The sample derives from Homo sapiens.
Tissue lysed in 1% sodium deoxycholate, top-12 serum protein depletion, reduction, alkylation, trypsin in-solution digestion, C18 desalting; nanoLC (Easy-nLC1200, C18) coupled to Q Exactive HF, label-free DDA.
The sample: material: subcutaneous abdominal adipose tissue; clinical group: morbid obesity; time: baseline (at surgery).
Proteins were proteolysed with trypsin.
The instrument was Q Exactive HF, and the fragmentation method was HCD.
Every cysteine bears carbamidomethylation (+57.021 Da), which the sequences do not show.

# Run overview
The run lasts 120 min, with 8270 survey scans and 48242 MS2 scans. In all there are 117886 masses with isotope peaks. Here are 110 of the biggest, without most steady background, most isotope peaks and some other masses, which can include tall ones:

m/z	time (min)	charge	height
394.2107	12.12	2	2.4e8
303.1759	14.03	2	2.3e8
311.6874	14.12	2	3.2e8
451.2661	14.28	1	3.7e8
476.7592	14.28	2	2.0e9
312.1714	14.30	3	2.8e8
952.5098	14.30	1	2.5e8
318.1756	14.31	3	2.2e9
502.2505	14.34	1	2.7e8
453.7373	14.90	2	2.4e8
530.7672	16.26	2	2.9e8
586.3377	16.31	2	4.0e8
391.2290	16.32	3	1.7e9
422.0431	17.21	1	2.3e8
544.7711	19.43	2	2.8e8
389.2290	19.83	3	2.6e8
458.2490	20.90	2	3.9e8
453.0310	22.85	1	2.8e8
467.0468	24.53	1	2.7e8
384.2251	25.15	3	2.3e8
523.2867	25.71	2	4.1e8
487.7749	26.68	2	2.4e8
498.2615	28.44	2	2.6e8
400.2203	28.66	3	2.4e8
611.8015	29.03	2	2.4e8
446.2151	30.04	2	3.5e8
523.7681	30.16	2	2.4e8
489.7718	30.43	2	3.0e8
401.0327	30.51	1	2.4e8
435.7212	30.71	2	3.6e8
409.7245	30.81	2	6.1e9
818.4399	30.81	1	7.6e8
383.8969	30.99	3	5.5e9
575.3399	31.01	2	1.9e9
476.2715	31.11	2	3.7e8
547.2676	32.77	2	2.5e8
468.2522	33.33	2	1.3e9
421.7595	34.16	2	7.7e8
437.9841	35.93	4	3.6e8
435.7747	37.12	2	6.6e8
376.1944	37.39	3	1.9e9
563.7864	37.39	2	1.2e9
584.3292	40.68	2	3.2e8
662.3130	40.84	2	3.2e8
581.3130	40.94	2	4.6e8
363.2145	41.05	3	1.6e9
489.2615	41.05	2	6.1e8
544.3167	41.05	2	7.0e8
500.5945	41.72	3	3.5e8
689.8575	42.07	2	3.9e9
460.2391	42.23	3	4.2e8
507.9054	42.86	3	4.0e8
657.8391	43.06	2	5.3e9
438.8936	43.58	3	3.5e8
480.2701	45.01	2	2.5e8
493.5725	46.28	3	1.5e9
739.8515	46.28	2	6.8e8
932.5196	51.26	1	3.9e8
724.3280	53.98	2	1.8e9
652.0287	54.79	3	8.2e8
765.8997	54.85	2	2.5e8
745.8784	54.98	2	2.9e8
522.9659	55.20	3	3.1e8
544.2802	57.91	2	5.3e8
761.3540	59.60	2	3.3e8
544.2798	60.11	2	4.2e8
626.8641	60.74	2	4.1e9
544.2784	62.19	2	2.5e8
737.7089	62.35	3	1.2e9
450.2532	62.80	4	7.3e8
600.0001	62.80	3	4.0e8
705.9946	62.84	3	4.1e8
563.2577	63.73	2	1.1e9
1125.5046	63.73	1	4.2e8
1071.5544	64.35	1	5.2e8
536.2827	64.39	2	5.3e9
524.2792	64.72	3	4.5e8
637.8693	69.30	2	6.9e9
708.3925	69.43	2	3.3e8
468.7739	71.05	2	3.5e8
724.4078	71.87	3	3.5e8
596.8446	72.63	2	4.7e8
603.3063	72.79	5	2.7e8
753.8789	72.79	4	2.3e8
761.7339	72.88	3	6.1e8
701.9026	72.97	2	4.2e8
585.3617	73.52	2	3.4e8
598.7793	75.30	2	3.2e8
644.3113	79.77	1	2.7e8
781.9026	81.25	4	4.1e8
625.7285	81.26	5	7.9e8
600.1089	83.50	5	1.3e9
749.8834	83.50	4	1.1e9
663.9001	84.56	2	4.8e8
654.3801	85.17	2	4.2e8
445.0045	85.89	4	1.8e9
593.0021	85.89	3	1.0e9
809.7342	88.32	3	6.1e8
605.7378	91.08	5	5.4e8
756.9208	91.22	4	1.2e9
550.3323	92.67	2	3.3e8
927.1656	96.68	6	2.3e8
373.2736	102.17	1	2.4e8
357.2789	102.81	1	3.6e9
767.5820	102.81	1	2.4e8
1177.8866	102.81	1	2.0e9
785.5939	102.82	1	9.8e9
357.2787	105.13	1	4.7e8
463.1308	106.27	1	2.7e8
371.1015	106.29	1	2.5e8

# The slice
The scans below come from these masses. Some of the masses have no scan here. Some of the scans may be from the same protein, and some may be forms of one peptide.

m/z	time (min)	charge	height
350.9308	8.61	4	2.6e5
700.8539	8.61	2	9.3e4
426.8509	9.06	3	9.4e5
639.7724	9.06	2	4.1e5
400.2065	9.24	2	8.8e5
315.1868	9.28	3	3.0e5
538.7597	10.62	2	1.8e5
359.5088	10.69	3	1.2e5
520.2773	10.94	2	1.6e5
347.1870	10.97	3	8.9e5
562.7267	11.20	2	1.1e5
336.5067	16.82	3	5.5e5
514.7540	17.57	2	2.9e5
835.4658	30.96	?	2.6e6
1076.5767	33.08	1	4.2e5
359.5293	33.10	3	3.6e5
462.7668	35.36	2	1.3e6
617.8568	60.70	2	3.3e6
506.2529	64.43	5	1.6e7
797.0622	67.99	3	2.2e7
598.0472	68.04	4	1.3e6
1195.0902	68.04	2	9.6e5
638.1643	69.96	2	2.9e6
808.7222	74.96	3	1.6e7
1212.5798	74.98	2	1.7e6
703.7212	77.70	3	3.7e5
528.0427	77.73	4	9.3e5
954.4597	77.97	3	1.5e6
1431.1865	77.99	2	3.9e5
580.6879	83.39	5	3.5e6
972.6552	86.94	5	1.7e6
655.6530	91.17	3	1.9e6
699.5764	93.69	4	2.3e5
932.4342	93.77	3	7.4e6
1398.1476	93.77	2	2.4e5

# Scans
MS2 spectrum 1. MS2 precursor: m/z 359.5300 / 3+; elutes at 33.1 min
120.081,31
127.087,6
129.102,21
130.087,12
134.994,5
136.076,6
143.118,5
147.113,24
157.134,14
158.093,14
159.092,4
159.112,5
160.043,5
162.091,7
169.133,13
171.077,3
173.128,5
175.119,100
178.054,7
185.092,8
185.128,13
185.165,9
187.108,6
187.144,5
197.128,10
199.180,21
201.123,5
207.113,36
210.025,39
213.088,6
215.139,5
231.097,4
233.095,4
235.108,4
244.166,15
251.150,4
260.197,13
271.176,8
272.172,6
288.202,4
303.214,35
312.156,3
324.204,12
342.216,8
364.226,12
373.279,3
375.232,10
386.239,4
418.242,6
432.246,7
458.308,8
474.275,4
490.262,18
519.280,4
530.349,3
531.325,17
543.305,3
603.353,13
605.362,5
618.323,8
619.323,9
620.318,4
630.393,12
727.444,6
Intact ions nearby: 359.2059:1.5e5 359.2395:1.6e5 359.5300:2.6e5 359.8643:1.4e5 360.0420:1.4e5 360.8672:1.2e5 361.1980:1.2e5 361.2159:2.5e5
Labelled peaks:
mz,ion
175.119,y1
207.113,a2
303.214,y2
120.081,imm. F
531.325,y4
158.093,y1-17
364.226,y6^2+
630.393,y5
418.242,y3
727.444,y6
235.108,b2
312.156,internal-DPV
Call: SFDPVLDKR
Certainty: 99%
Also possible: n/a

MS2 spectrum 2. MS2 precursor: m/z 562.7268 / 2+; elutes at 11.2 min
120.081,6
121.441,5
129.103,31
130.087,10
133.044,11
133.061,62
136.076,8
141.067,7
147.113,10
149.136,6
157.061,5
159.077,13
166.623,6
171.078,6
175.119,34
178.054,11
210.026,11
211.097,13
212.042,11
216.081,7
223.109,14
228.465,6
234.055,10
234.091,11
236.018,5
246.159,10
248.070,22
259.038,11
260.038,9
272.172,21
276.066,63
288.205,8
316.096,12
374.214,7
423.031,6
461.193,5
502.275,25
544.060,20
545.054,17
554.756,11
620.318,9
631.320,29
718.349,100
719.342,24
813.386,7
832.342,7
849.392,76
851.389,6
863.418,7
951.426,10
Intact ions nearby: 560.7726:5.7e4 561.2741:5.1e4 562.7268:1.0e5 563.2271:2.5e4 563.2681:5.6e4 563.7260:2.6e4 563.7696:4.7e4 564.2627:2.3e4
Labelled peaks:
mz,ion
718.349,y6
849.392,y7
276.066,b2
175.119,y1
631.320,y5
502.275,y4
248.070,a2
133.044,imm. C(cam)
246.159,y2
374.214,y3
Call: DCMSEQQAR
Certainty: 99%
Also possible: n/a

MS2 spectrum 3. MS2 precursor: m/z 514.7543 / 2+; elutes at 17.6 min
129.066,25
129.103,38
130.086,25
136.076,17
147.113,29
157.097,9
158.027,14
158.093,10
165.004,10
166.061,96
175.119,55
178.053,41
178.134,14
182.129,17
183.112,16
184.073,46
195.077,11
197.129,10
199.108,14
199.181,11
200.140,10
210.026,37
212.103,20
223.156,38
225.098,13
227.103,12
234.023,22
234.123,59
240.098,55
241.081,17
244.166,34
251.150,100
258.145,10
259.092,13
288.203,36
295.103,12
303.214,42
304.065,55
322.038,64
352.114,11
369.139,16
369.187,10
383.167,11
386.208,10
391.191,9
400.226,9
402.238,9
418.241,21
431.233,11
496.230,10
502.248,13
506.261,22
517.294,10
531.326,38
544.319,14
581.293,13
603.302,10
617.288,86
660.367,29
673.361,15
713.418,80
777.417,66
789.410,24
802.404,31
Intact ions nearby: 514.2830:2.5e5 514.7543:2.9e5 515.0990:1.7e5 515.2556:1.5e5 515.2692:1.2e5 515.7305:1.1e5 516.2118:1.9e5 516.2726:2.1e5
Labelled peaks:
mz,ion
240.098,b2
303.214,y2
129.103,y1-18
531.326,y4
660.367,y5
147.113,y1
130.086,y1-17
789.410,y6
418.241,y3
212.103,a2
369.139,b3
352.114,b3-17
386.208,y6-18^2+
400.226,y3-18
Call: [Gln->pyro-Glu]-QQEELDRK
Certainty: 99%
Also possible: n/a

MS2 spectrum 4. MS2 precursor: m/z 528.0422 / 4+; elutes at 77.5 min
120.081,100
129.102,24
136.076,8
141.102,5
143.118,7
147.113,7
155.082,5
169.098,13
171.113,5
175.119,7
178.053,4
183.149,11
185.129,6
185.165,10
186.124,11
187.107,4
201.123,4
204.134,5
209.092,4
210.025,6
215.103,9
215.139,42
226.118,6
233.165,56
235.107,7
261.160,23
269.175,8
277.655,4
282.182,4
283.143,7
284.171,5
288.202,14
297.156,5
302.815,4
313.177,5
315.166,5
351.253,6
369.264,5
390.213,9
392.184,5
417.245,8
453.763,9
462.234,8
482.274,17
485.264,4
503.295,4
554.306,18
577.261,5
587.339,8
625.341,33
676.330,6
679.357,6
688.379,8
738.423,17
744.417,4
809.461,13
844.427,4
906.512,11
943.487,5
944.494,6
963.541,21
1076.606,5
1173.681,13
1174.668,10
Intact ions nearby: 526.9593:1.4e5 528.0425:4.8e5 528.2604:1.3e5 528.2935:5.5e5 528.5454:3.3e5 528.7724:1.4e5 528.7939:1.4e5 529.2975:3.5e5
Labelled peaks:
mz,ion
120.081,imm. F
233.165,a2
625.341,y5
261.160,b2
963.541,y9
554.306,y4
738.423,y6
482.274,y9^2+
288.202,y2
1173.681,y11
809.461,y7
169.098,internal-PA
906.512,y8
186.124,internal-GK
215.103,internal-VD
453.763,y8^2+
587.339,y11^2+
417.245,y3
462.234,internal-FGKE
175.119,y1
143.118,internal-LG-28
185.129,internal-AL
679.357,b6
226.118,internal-GPA
1076.606,y10
141.102,internal-PA-28
297.156,internal-GKE-18
171.113,internal-LG
313.177,y5^2+
155.082,internal-GP
315.166,internal-GKE
187.107,internal-VD-28
277.655,y4^2+
282.182,internal-PAL
744.417,y14^2+
Call: FLVDFGKEPLGPALAHELR
Certainty: 99%
Also possible: n/a

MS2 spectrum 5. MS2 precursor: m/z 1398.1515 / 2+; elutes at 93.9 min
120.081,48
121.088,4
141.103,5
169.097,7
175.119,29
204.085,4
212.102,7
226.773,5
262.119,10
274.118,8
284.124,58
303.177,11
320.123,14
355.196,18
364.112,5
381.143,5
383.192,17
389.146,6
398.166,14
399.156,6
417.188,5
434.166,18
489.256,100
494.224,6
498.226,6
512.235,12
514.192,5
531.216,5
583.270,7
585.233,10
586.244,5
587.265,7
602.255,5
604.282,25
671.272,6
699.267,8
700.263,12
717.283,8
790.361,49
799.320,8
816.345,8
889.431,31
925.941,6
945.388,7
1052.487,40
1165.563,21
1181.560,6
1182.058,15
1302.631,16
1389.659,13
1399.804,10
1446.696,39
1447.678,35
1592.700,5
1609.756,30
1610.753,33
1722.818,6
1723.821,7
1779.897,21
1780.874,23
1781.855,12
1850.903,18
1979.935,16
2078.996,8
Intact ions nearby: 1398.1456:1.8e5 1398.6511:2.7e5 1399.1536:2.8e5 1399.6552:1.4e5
Labelled peaks:
mz,ion
489.256,y3
284.124,internal-PAD
790.361,y5
120.081,imm. F
1052.487,y7
1446.696,y11
1610.753,y12 13C
889.431,y6
1609.756,y12
175.119,y1
604.282,y4
1165.563,y8
434.166,b4
1850.903,y15
383.192,internal-PADV
1979.935,y16
1302.631,y9
1182.058,y20^2+ 13C
398.166,internal-NPAD
320.123,b3
1389.659,y10
512.235,internal-PADVE
700.263,b7-17
303.177,y2
585.233,b6-17
262.119,internal-FN
717.283,b7
2078.996,y17
816.345,b8
799.320,b8-17
699.267,b7-18
945.388,b9
1723.821,y13 13C
587.265,y4-17
212.102,internal-NP
169.097,internal-PA
583.270,internal-PADVEA
1722.818,y13
925.941,y15^2+
1181.560,y20^2+
514.192,b5-17
531.216,b5
1592.700,y12-17
602.255,b6
141.103,internal-PA-28
Call: DGFNPADVEAGLYGSHLYVWDWQR
Certainty: 99%
Also possible: n/a

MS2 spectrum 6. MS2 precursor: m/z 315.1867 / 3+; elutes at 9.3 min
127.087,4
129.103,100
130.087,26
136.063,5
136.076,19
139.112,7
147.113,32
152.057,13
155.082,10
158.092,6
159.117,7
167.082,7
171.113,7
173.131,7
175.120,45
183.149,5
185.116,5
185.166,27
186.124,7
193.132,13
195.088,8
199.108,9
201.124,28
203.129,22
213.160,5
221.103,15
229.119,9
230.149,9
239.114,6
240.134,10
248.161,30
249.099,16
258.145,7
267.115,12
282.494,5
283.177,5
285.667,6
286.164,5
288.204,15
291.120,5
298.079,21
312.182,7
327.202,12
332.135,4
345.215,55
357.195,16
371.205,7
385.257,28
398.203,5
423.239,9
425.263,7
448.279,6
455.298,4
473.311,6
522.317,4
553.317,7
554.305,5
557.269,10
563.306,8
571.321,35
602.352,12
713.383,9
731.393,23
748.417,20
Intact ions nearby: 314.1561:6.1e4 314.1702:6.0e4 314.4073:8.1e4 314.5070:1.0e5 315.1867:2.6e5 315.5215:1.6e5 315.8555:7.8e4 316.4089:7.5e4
Labelled peaks:
mz,ion
129.103,y1-18
345.215,y3
147.113,y1
248.161,y2
185.166,a2
130.087,y1-17
731.393,y6
357.195,y6-18^2+
327.202,y3-18
602.352,y5
230.149,y2-18
713.383,y6-18
473.311,y4
213.160,b2
455.298,y4-18
Call: LVEEKPTK
Certainty: 99%
Also possible: n/a

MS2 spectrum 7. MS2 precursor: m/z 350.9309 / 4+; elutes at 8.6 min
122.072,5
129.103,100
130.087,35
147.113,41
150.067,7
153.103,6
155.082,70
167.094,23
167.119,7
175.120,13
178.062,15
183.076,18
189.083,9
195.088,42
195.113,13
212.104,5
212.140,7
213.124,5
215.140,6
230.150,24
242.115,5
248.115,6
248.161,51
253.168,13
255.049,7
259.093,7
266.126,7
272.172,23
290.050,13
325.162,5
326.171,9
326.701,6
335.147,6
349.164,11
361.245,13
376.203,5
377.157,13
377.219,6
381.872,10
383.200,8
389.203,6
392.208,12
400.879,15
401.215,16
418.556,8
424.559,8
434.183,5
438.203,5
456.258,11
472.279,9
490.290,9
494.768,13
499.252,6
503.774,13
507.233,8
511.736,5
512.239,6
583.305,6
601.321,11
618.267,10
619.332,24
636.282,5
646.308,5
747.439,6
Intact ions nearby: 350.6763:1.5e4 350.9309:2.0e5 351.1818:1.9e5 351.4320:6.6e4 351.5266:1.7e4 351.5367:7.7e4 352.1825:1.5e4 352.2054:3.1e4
Labelled peaks:
mz,ion
129.103,y1-18
248.161,y2
147.113,y1
130.087,y1-17
230.150,y2-18
619.332,y5
183.076,b2-18
401.215,y11^3+ 13C
400.879,y11^3+
361.245,y3
503.774,y9^2+
494.768,y9-18^2+
377.157,b4-18
601.321,y5-18
381.872,y10^3+
490.290,y4
472.279,y4-18
189.083,b4-18^2+
424.559,y12^3+
266.126,internal-AGH
512.239,b10-18^2+ 13C
636.282,b7-18
511.736,b10-18^2+
434.183,b5-18
Call: EAGHGTTKEEITK
Certainty: 99%
Also possible: n/a

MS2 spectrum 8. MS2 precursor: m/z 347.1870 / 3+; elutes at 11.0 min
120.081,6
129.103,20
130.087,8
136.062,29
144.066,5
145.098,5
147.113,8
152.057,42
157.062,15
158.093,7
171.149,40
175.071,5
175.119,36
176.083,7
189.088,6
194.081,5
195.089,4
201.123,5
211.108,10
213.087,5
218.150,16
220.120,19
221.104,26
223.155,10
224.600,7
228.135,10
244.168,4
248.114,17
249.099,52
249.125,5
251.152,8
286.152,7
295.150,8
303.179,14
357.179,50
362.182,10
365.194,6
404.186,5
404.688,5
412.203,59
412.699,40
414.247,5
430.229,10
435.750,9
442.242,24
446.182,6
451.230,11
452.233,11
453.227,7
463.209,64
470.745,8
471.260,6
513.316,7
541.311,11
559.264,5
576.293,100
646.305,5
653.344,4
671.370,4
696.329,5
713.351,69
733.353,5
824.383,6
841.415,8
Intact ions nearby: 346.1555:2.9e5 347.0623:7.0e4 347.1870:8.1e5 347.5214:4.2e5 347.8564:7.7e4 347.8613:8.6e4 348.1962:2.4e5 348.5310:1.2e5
Labelled peaks:
mz,ion
576.293,y4
713.351,y5
463.209,y3
357.179,y5^2+
171.149,a2
412.699,y6-17^2+
175.119,y1
303.179,y2
228.135,internal-VQ
223.155,internal-HL-28
251.152,internal-HL
841.415,y6
470.745,y7^2+
158.093,y1-17
286.152,y2-17
824.383,y6-17
365.194,internal-VQH
446.182,y3-17
696.329,y5-17
559.264,y4-17
Call: VVQHLCQR
Certainty: 99%
Also possible: n/a

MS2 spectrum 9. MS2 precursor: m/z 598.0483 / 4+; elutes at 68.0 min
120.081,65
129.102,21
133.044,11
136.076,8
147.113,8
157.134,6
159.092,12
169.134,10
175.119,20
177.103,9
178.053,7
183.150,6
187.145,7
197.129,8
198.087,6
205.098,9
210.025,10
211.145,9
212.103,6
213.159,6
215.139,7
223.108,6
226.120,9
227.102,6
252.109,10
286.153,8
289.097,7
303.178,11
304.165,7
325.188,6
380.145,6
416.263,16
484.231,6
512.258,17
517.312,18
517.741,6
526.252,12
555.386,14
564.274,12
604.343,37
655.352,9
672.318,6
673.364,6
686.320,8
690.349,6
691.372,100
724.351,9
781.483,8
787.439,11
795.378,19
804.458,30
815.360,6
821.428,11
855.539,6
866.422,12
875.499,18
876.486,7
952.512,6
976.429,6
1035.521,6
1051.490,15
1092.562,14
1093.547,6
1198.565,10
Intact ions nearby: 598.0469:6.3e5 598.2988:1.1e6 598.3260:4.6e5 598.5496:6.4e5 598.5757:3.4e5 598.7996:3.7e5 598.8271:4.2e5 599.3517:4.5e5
Labelled peaks:
mz,ion
691.372,y6
120.081,imm. F
604.343,y5
804.458,y7
175.119,y1
795.378,b7
875.499,y8
517.312,y4
512.258,b4
416.263,y3
1051.490,b10
1092.562,y10
866.422,b8
526.252,b10^2+
787.439,y7-17
133.044,imm. C(cam)
303.178,y2
252.109,internal-HN
1198.565,b11
177.103,internal-GF-28
205.098,internal-GF
724.351,b6
197.129,internal-TI-18
286.153,y2-17
304.165,internal-GFV
289.097,internal-GCA
215.139,internal-TI
187.145,internal-TI-28
1035.521,y9
212.103,internal-NP
673.364,y6-18
517.741,b10-17^2+
Call: FLHNPDAAQGFVGCALSSTIQR
Certainty: 99%
Also possible: n/a

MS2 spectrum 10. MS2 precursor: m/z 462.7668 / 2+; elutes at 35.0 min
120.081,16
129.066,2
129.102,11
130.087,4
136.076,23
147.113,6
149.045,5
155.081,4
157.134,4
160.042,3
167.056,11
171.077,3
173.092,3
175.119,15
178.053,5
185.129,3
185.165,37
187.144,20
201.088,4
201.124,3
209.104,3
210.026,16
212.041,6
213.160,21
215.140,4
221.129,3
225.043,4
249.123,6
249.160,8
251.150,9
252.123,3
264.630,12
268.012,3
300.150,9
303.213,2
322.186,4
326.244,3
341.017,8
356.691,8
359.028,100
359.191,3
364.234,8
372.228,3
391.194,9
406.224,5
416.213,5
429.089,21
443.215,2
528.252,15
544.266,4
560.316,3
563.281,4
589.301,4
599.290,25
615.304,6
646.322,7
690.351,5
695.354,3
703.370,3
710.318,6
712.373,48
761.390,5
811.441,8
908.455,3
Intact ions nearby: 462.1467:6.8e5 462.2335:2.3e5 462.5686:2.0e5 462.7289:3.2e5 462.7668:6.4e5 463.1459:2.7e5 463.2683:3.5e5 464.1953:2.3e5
Labelled peaks:
mz,ion
712.373,y6
185.165,a2
599.290,y5
213.160,b2
175.119,y1
528.252,y4
264.630,y4^2+
391.194,y3
300.150,y5^2+
811.441,y7
356.691,y6^2+
406.224,y7^2+
322.186,internal-LAH
695.354,y6-17
326.244,b3
Call: IVLAHSER
Certainty: 99%
Also possible: n/a

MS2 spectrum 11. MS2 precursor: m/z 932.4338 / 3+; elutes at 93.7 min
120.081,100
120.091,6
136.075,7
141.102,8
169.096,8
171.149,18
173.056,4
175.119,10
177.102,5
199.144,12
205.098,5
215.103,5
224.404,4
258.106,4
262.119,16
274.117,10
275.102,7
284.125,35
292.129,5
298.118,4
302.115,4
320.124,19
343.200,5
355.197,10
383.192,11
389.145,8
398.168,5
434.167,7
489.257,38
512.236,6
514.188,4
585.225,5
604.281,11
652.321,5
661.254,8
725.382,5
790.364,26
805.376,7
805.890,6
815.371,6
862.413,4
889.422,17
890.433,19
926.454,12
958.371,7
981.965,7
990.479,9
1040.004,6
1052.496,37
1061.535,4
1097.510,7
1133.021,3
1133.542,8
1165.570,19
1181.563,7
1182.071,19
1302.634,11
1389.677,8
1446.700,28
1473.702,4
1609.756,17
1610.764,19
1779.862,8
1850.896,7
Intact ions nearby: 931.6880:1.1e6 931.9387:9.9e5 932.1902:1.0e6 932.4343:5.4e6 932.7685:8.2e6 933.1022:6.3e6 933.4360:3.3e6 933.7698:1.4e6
The same neutral mass as scan 5, at another charge and at about the same time. Recurring here: that scan's y7, y8, y9, y10, y11, y12, y15 and y20^2+.
Labelled peaks:
mz,ion
120.081,imm. F
489.257,y3
1052.496,y7
284.125,internal-PAD
1446.700,y11
790.364,y5
890.433,y14^2+
1165.570,y8
1610.764,y12 13C
320.124,b3
889.422,y6
1609.756,y12
262.119,internal-FN
1302.634,y9
383.192,internal-PADV
604.281,y4
175.119,y1
990.479,y16^2+
1779.862,y14
1389.677,y10
169.096,internal-PA
141.102,internal-PA-28
805.376,y12^2+
1097.510,y18^2+
981.965,y16-17^2+
434.167,b4
136.075,imm. Y
1850.896,y15
1181.563,y20^2+
512.236,internal-PADVE
1040.004,y17^2+
177.102,internal-GF-28
292.129,a3
398.168,internal-NPAD
215.103,internal-DV
205.098,internal-GF
585.225,b6-17
258.106,internal-EAG
173.056,b2
302.115,b3-18
514.188,b5-17
1133.021,y19^2+
Call: DGFNPADVEAGLYGSHLYVWDWQR
Certainty: 99%
Also possible: n/a

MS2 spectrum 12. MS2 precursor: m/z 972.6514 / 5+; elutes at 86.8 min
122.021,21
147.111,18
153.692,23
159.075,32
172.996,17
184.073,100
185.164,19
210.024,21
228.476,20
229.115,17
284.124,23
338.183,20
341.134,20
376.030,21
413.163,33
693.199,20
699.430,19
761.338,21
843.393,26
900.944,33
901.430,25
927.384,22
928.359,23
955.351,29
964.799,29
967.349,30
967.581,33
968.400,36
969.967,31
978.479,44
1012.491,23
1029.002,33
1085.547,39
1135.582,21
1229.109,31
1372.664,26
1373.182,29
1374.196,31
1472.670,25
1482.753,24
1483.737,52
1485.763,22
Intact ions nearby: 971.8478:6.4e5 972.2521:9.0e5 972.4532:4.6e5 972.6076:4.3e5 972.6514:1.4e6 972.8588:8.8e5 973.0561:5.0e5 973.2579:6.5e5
Labelled peaks: none
Call: unidentified

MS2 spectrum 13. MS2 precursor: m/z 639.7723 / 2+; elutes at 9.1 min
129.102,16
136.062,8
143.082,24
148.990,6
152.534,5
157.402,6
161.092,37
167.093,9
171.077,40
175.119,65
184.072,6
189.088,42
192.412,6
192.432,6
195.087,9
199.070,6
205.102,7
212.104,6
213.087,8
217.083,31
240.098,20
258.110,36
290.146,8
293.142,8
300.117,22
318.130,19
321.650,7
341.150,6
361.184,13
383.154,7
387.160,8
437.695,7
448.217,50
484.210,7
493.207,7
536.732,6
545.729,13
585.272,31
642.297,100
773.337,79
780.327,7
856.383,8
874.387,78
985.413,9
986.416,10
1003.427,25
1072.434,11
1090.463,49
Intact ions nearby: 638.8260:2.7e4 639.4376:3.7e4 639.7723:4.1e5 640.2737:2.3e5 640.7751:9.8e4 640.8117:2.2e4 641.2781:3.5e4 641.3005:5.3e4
Labelled peaks:
mz,ion
642.297,y6
773.337,y7
874.387,y8
175.119,y1
448.217,y4
1090.463,y10
189.088,b2
171.077,b2-18
161.092,a2
258.110,b3-18
585.272,y5
217.083,internal-SE
1003.427,y9
300.117,internal-TSE-18
318.130,internal-TSE
361.184,y3
545.729,y10^2+
1072.434,y10-18
986.416,y9-17
985.413,y9-18
167.093,internal-GH-28
195.087,internal-GH
856.383,y8-18
290.146,y2
493.207,y9-18^2+
321.650,y6^2+
437.695,y8^2+
536.732,y10-18^2+
199.070,internal-SE-18
Call: STSETMGHSADR
Certainty: 99%
Also possible: n/a

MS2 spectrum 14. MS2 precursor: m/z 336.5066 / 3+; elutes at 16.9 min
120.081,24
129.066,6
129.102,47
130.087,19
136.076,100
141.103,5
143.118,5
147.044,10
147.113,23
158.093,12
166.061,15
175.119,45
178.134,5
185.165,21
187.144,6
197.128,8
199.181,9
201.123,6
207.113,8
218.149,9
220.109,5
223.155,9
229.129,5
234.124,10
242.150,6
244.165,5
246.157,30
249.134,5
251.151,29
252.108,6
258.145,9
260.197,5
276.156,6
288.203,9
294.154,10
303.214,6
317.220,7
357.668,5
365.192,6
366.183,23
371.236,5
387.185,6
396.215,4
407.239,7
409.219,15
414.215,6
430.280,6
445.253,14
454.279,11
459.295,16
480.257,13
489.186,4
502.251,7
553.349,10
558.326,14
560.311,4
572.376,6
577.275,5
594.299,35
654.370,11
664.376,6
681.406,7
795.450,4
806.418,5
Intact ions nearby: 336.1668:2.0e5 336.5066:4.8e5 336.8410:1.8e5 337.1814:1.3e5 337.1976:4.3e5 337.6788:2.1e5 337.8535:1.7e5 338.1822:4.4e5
Labelled peaks:
mz,ion
136.076,imm. Y
175.119,y1
594.299,y5
246.157,y2
366.183,y6^2+
409.219,y3
480.257,y4
158.093,y1-17
365.192,internal-LHN
414.215,b3
229.129,y2-17
357.668,y6-17^2+
577.275,y5-17
Call: YLHNAYAR
Certainty: 99%
Also possible: n/a

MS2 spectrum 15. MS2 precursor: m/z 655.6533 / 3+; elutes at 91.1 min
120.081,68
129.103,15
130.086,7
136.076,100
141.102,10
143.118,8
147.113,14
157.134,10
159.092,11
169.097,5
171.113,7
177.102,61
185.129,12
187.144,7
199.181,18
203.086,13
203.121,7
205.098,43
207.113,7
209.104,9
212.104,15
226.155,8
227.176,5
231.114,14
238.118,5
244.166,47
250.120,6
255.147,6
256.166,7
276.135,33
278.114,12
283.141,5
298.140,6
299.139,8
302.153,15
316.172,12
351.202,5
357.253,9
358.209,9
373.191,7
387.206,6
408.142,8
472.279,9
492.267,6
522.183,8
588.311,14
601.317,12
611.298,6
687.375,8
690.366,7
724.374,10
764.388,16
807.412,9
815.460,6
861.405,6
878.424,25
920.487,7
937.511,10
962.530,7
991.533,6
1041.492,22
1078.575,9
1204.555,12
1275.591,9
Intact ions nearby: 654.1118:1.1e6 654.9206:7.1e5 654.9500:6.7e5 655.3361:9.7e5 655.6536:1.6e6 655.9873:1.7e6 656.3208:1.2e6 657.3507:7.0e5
Labelled peaks:
mz,ion
136.076,imm. Y
120.081,imm. F
177.102,a2
244.166,y2
205.098,b2
276.135,b3
878.424,y7
1041.492,y8
764.388,y6
302.153,internal-AVM
129.103,y1-18
147.113,y1
203.086,internal-MA
278.114,internal-YN
601.317,y5
1204.555,y9
316.172,internal-MAL
185.129,internal-AL
157.134,internal-AL-28
472.279,y4
357.253,y3
1275.591,y10
226.155,y2-18
408.142,internal-YED
522.183,internal-NYED
143.118,internal-AV-28
130.086,y1-17
373.191,internal-AVMA
690.366,b7
171.113,internal-AV
256.166,internal-ALA
387.206,internal-MALA
250.120,internal-YN-28
861.405,y7-17
Call: GFAVMALAYYNYEDLPK
Certainty: 99%
Also possible: n/a

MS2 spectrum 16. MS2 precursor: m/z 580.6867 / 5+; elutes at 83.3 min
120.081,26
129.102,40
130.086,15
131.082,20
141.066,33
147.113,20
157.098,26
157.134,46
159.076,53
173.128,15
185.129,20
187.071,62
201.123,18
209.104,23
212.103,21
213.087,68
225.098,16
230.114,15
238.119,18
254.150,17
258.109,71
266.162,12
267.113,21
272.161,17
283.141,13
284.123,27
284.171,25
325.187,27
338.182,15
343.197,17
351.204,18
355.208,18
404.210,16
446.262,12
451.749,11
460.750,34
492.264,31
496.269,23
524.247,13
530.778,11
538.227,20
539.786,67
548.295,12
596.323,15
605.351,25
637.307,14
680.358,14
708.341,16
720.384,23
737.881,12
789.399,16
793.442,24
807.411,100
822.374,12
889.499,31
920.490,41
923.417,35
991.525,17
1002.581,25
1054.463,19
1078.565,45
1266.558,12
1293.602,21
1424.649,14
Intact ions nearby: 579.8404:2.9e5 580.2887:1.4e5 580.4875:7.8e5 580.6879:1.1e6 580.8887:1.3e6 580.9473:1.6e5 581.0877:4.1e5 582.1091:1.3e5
Labelled peaks:
mz,ion
807.411,y6
920.490,y7
129.102,y1-18
460.750,y7^2+
120.081,imm. F
147.113,y1
404.210,y6^2+
789.399,y6-18
130.086,y1-17
338.182,y5-17^2+
451.749,y7-18^2+
Call: ATNTANN[Deamidated]SVPFVSSPPM[Oxidation]FVLDKKCEK as its M+1 isotope
Certainty: 15%
Also possible: ATNTAN[Deamidated]NSVPFVSSPPM[Oxidation]FVLDKKCEK as its M+1 isotope [10%]; ATN[Deamidated]TANNSVPFVSSPPM[Oxidation]FVLDKKCEK as its M+1 isotope [10%]; another sequence or form [65%]

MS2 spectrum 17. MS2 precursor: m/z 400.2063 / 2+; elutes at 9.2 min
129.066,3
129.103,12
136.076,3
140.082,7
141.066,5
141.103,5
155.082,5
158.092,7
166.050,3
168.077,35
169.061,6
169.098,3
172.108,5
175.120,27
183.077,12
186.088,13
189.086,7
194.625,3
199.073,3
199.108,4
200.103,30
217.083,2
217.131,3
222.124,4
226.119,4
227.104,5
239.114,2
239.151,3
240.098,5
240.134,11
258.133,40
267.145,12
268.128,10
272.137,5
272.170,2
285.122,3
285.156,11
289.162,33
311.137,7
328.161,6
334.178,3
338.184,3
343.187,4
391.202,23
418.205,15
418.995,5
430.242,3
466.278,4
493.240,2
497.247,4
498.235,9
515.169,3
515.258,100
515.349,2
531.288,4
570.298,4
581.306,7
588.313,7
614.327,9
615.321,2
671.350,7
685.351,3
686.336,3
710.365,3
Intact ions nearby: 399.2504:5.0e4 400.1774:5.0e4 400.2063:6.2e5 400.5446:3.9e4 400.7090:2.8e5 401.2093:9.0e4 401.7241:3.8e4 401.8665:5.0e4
Labelled peaks:
mz,ion
515.258,y4
258.133,y4^2+
168.077,b2-18
289.162,y2
175.120,y1
391.202,prec-18^2+
418.205,y3
186.088,b2
267.145,b3-18
285.156,b3
268.128,b3-17
498.235,y4-17
614.327,y5
671.350,y6
158.092,a2
169.061,b2-17
272.137,y2-17
227.104,internal-PE
199.108,internal-PE-28
497.247,y4-18
493.240,b5-18
Call: QGVPENR
Certainty: 99%
Also possible: n/a

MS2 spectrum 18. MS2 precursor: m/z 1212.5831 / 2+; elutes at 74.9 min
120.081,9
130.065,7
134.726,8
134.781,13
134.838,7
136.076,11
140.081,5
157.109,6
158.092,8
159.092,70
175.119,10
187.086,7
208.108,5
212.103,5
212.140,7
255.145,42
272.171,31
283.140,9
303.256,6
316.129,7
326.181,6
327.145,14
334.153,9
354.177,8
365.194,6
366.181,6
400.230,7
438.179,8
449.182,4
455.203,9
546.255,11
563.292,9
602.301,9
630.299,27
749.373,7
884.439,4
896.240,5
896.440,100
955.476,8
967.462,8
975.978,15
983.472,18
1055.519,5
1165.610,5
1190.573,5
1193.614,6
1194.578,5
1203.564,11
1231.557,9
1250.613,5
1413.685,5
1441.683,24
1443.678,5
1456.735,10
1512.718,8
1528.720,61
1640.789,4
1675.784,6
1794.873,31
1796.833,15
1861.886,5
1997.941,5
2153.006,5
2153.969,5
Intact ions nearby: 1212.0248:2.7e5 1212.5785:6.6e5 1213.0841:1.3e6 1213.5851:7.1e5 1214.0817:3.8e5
Labelled peaks:
mz,ion
896.440,y6
159.092,imm. W
1528.720,b15
255.145,y2-17
272.171,y2
1794.873,y16
630.299,b5
1441.683,y11
983.472,b10
975.978,y17^2+
327.145,b3-18
136.076,imm. Y
1203.564,prec-18^2+
546.255,internal-PLGYD
175.119,y1
1231.557,y9
283.140,internal-PGGA
602.301,a5
563.292,y4
120.081,imm. F
334.153,internal-FW
158.092,y1-17
955.476,a10
354.177,internal-PGGAA
1512.718,y12
967.462,y17-17^2+
749.373,y5
400.230,y3
316.129,internal-WE
157.109,y1-18
1675.784,b16
1193.614,b12
2153.006,b19
212.103,internal-PGG
1413.685,b14
1861.886,b17
1250.613,b13
1165.610,a12
449.182,internal-DFW
1640.789,y14
Call: GTWERPGGAAPLGYDFWYQPR
Certainty: 99%
Also possible: n/a

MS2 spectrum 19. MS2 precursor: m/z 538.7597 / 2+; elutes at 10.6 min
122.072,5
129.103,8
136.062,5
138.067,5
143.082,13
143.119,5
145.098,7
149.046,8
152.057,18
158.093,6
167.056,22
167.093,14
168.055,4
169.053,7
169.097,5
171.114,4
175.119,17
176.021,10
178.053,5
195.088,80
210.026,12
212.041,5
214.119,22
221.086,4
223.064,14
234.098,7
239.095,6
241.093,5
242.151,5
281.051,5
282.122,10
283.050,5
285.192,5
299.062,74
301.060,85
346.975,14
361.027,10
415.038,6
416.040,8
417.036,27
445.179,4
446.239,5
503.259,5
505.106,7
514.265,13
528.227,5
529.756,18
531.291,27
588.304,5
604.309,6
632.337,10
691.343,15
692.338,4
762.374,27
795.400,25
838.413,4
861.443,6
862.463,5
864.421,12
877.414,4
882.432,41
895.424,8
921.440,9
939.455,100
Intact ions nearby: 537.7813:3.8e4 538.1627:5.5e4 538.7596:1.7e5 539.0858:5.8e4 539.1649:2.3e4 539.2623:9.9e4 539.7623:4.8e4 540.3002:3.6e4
Labelled peaks:
mz,ion
939.455,y9
195.088,b2
882.432,y8
531.291,y5
795.400,y7
529.756,prec-18^2+
175.119,y1
167.093,a2
514.265,y5-17
864.421,y8-18
632.337,y6
282.122,b3
921.440,y9-18
158.093,y1-17
528.227,b5-18
445.179,b4
Call: HGSYTPTGTR
Certainty: 99%
Also possible: n/a

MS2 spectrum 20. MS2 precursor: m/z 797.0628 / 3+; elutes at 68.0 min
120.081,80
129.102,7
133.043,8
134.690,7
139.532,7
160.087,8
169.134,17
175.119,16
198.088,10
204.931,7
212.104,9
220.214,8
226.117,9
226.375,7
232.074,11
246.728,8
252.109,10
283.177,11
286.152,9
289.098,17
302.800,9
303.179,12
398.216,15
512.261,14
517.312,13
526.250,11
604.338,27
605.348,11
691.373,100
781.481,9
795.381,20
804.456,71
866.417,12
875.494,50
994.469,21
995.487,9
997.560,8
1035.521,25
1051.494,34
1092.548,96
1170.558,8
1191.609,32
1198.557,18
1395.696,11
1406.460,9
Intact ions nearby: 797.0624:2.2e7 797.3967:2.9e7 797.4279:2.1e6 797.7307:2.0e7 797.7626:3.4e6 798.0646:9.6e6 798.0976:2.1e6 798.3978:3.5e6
Same neutral mass as scan 9, in a different charge state and at about the same time. Recurring here: scan 9's y2, y4, y5, y6, y7, y8, y9 and y10.
Labelled peaks:
mz,ion
691.373,y6
1092.548,y10
120.081,imm. F
804.456,y7
875.494,y8
1051.494,b10
1191.609,y11
604.338,y5
1035.521,y9
994.469,b9
795.381,b7
1198.557,b11
289.098,internal-GCA
175.119,y1
398.216,b3
512.261,b4
517.312,y4
303.179,y2
866.417,b8
526.250,b10^2+
232.074,internal-CA
1395.696,y13
252.109,internal-HN
286.152,y2-17
212.104,internal-NP
133.043,imm. C(cam)
Call: FLHNPDAAQGFVGCALSSTIQR
Certainty: 99%
Also possible: n/a

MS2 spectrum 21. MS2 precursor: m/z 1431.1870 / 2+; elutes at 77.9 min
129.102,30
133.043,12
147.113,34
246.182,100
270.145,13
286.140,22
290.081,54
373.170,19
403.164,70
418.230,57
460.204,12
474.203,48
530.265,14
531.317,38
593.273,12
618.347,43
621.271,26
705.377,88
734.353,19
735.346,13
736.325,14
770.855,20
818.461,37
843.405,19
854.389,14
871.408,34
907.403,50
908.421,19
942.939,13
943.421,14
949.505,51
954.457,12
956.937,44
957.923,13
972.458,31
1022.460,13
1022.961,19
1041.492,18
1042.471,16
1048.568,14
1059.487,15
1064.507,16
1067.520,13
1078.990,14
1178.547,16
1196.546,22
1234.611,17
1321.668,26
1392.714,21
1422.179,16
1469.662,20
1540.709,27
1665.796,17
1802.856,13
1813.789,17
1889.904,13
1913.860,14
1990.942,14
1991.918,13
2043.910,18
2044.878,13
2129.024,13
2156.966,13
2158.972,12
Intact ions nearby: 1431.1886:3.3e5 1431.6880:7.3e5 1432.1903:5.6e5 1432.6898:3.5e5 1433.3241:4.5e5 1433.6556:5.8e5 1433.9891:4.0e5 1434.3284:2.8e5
Labelled peaks:
mz,ion
246.182,y2
705.377,y7
403.164,b3
418.230,y4
290.081,b2
949.505,y9
907.403,b16^2+
474.203,b4
956.937,b17^2+
618.347,y6
531.317,y5
818.461,y8
871.408,b7
147.113,y1
972.458,b8
129.102,y1-18
1540.709,b13
621.271,b5
1321.668,y13
286.140,internal-GEV
1196.546,b10
1392.714,y14
770.855,b13^2+
1469.662,b12
373.170,internal-SGEV
1022.961,b18^2+ 13C
734.353,b6
2043.910,b18
1041.492,b9-18
1234.611,y12
1665.796,y16
1813.789,b16
1422.179,prec-18^2+
1064.507,y20^2+
1178.547,b10-18
1059.487,b9
1048.568,y10
1078.990,b19^2+
1990.942,y19
1889.904,y18
1802.856,y17
2156.966,b19
1022.460,b18^2+
954.457,b8-18
133.043,a1
593.273,a5
Call: CELAFLHTSHCLASGEVMISSLGDVK
Certainty: 99%
Also possible: n/a

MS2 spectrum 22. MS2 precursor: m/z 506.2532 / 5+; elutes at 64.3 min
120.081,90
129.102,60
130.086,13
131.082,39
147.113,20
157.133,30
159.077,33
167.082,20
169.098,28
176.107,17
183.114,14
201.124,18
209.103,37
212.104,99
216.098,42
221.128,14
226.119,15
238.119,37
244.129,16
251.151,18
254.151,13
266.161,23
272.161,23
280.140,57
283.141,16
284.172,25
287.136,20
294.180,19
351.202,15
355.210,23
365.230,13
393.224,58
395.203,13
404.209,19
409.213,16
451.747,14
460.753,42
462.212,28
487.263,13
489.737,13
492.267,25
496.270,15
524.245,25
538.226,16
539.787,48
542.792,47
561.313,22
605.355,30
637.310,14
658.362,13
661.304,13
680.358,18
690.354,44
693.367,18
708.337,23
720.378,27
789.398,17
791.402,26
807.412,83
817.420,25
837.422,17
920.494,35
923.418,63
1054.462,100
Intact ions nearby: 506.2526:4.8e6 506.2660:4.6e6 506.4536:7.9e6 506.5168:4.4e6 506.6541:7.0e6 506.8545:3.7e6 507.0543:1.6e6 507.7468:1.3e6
Labelled peaks: none
Call: unknown

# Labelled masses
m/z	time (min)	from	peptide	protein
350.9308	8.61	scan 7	EAGHGTTKEEITK	ATP2B4
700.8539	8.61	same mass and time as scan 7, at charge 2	EAGHGTTKEEITK	ATP2B4
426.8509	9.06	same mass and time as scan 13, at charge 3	STSETMGHSADR	HADHB
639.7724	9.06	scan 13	STSETMGHSADR	HADHB
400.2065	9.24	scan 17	QGVPENR	ATP2B4
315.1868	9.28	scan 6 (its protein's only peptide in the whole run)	LVEEKPTK	TPP2 (rests on one peptide)
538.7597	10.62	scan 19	HGSYTPTGTR	SGCD
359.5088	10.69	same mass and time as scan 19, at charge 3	HGSYTPTGTR	SGCD
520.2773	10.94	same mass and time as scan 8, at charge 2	VVQHLCQR	THEM6
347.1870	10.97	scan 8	VVQHLCQR	THEM6
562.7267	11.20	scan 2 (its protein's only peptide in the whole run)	DCMSEQQAR	COA4 (rests on one peptide)
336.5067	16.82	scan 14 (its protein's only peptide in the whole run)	YLHNAYAR	CLIC2 (rests on one peptide)
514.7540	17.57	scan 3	[Gln->pyro-Glu]-QQEELDRK	SCAMP2
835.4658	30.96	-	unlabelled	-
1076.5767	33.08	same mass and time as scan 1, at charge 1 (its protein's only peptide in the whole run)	SFDPVLDKR	COQ3 (rests on one peptide)
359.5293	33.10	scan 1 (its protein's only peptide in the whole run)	SFDPVLDKR	COQ3 (rests on one peptide)
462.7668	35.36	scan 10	IVLAHSER	NQO1
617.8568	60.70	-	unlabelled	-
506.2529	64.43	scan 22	unlabelled	-
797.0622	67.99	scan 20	FLHNPDAAQGFVGCALSSTIQR	SELENBP1
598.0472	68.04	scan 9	FLHNPDAAQGFVGCALSSTIQR	SELENBP1
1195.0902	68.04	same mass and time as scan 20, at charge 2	FLHNPDAAQGFVGCALSSTIQR	SELENBP1
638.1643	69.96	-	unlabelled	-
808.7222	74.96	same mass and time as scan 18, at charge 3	GTWERPGGAAPLGYDFWYQPR	SELENBP1
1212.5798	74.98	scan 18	GTWERPGGAAPLGYDFWYQPR	SELENBP1
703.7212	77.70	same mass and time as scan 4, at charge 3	FLVDFGKEPLGPALAHELR	SELENBP1
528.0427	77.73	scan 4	FLVDFGKEPLGPALAHELR	SELENBP1
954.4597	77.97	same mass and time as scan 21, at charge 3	CELAFLHTSHCLASGEVMISSLGDVK	SELENBP1
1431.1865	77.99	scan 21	CELAFLHTSHCLASGEVMISSLGDVK	SELENBP1
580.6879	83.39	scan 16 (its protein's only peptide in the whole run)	ATNTANN[Deamidated]SVPFVSSPPM[Oxidation]FVLDKKCEK as its M+1 isotope (only a guess)	CEP126, if the peptide is right (rests on one peptide)
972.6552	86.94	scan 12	unlabelled	-
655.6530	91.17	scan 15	GFAVMALAYYNYEDLPK	ACOT1 (or a close relative)
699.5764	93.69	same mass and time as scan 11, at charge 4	DGFNPADVEAGLYGSHLYVWDWQR	SELENBP1
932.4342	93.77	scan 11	DGFNPADVEAGLYGSHLYVWDWQR	SELENBP1
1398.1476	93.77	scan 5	DGFNPADVEAGLYGSHLYVWDWQR	SELENBP1

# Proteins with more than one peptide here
- Scans 4, 5, 9, 11, 18, 20 and 21: 5 peptides of Methanethiol oxidase (SELENBP1, Q13228). These scans cover residues 131-156, 175-195, 212-235, 255-276 and 442-460 of its 472 residues.
- Scans 7 and 17: 2 peptides of Plasma membrane calcium-transporting ATPase 4 (ATP2B4, P23634). These scans cover residues 304-310 and 1059-1071 of its 1241 residues.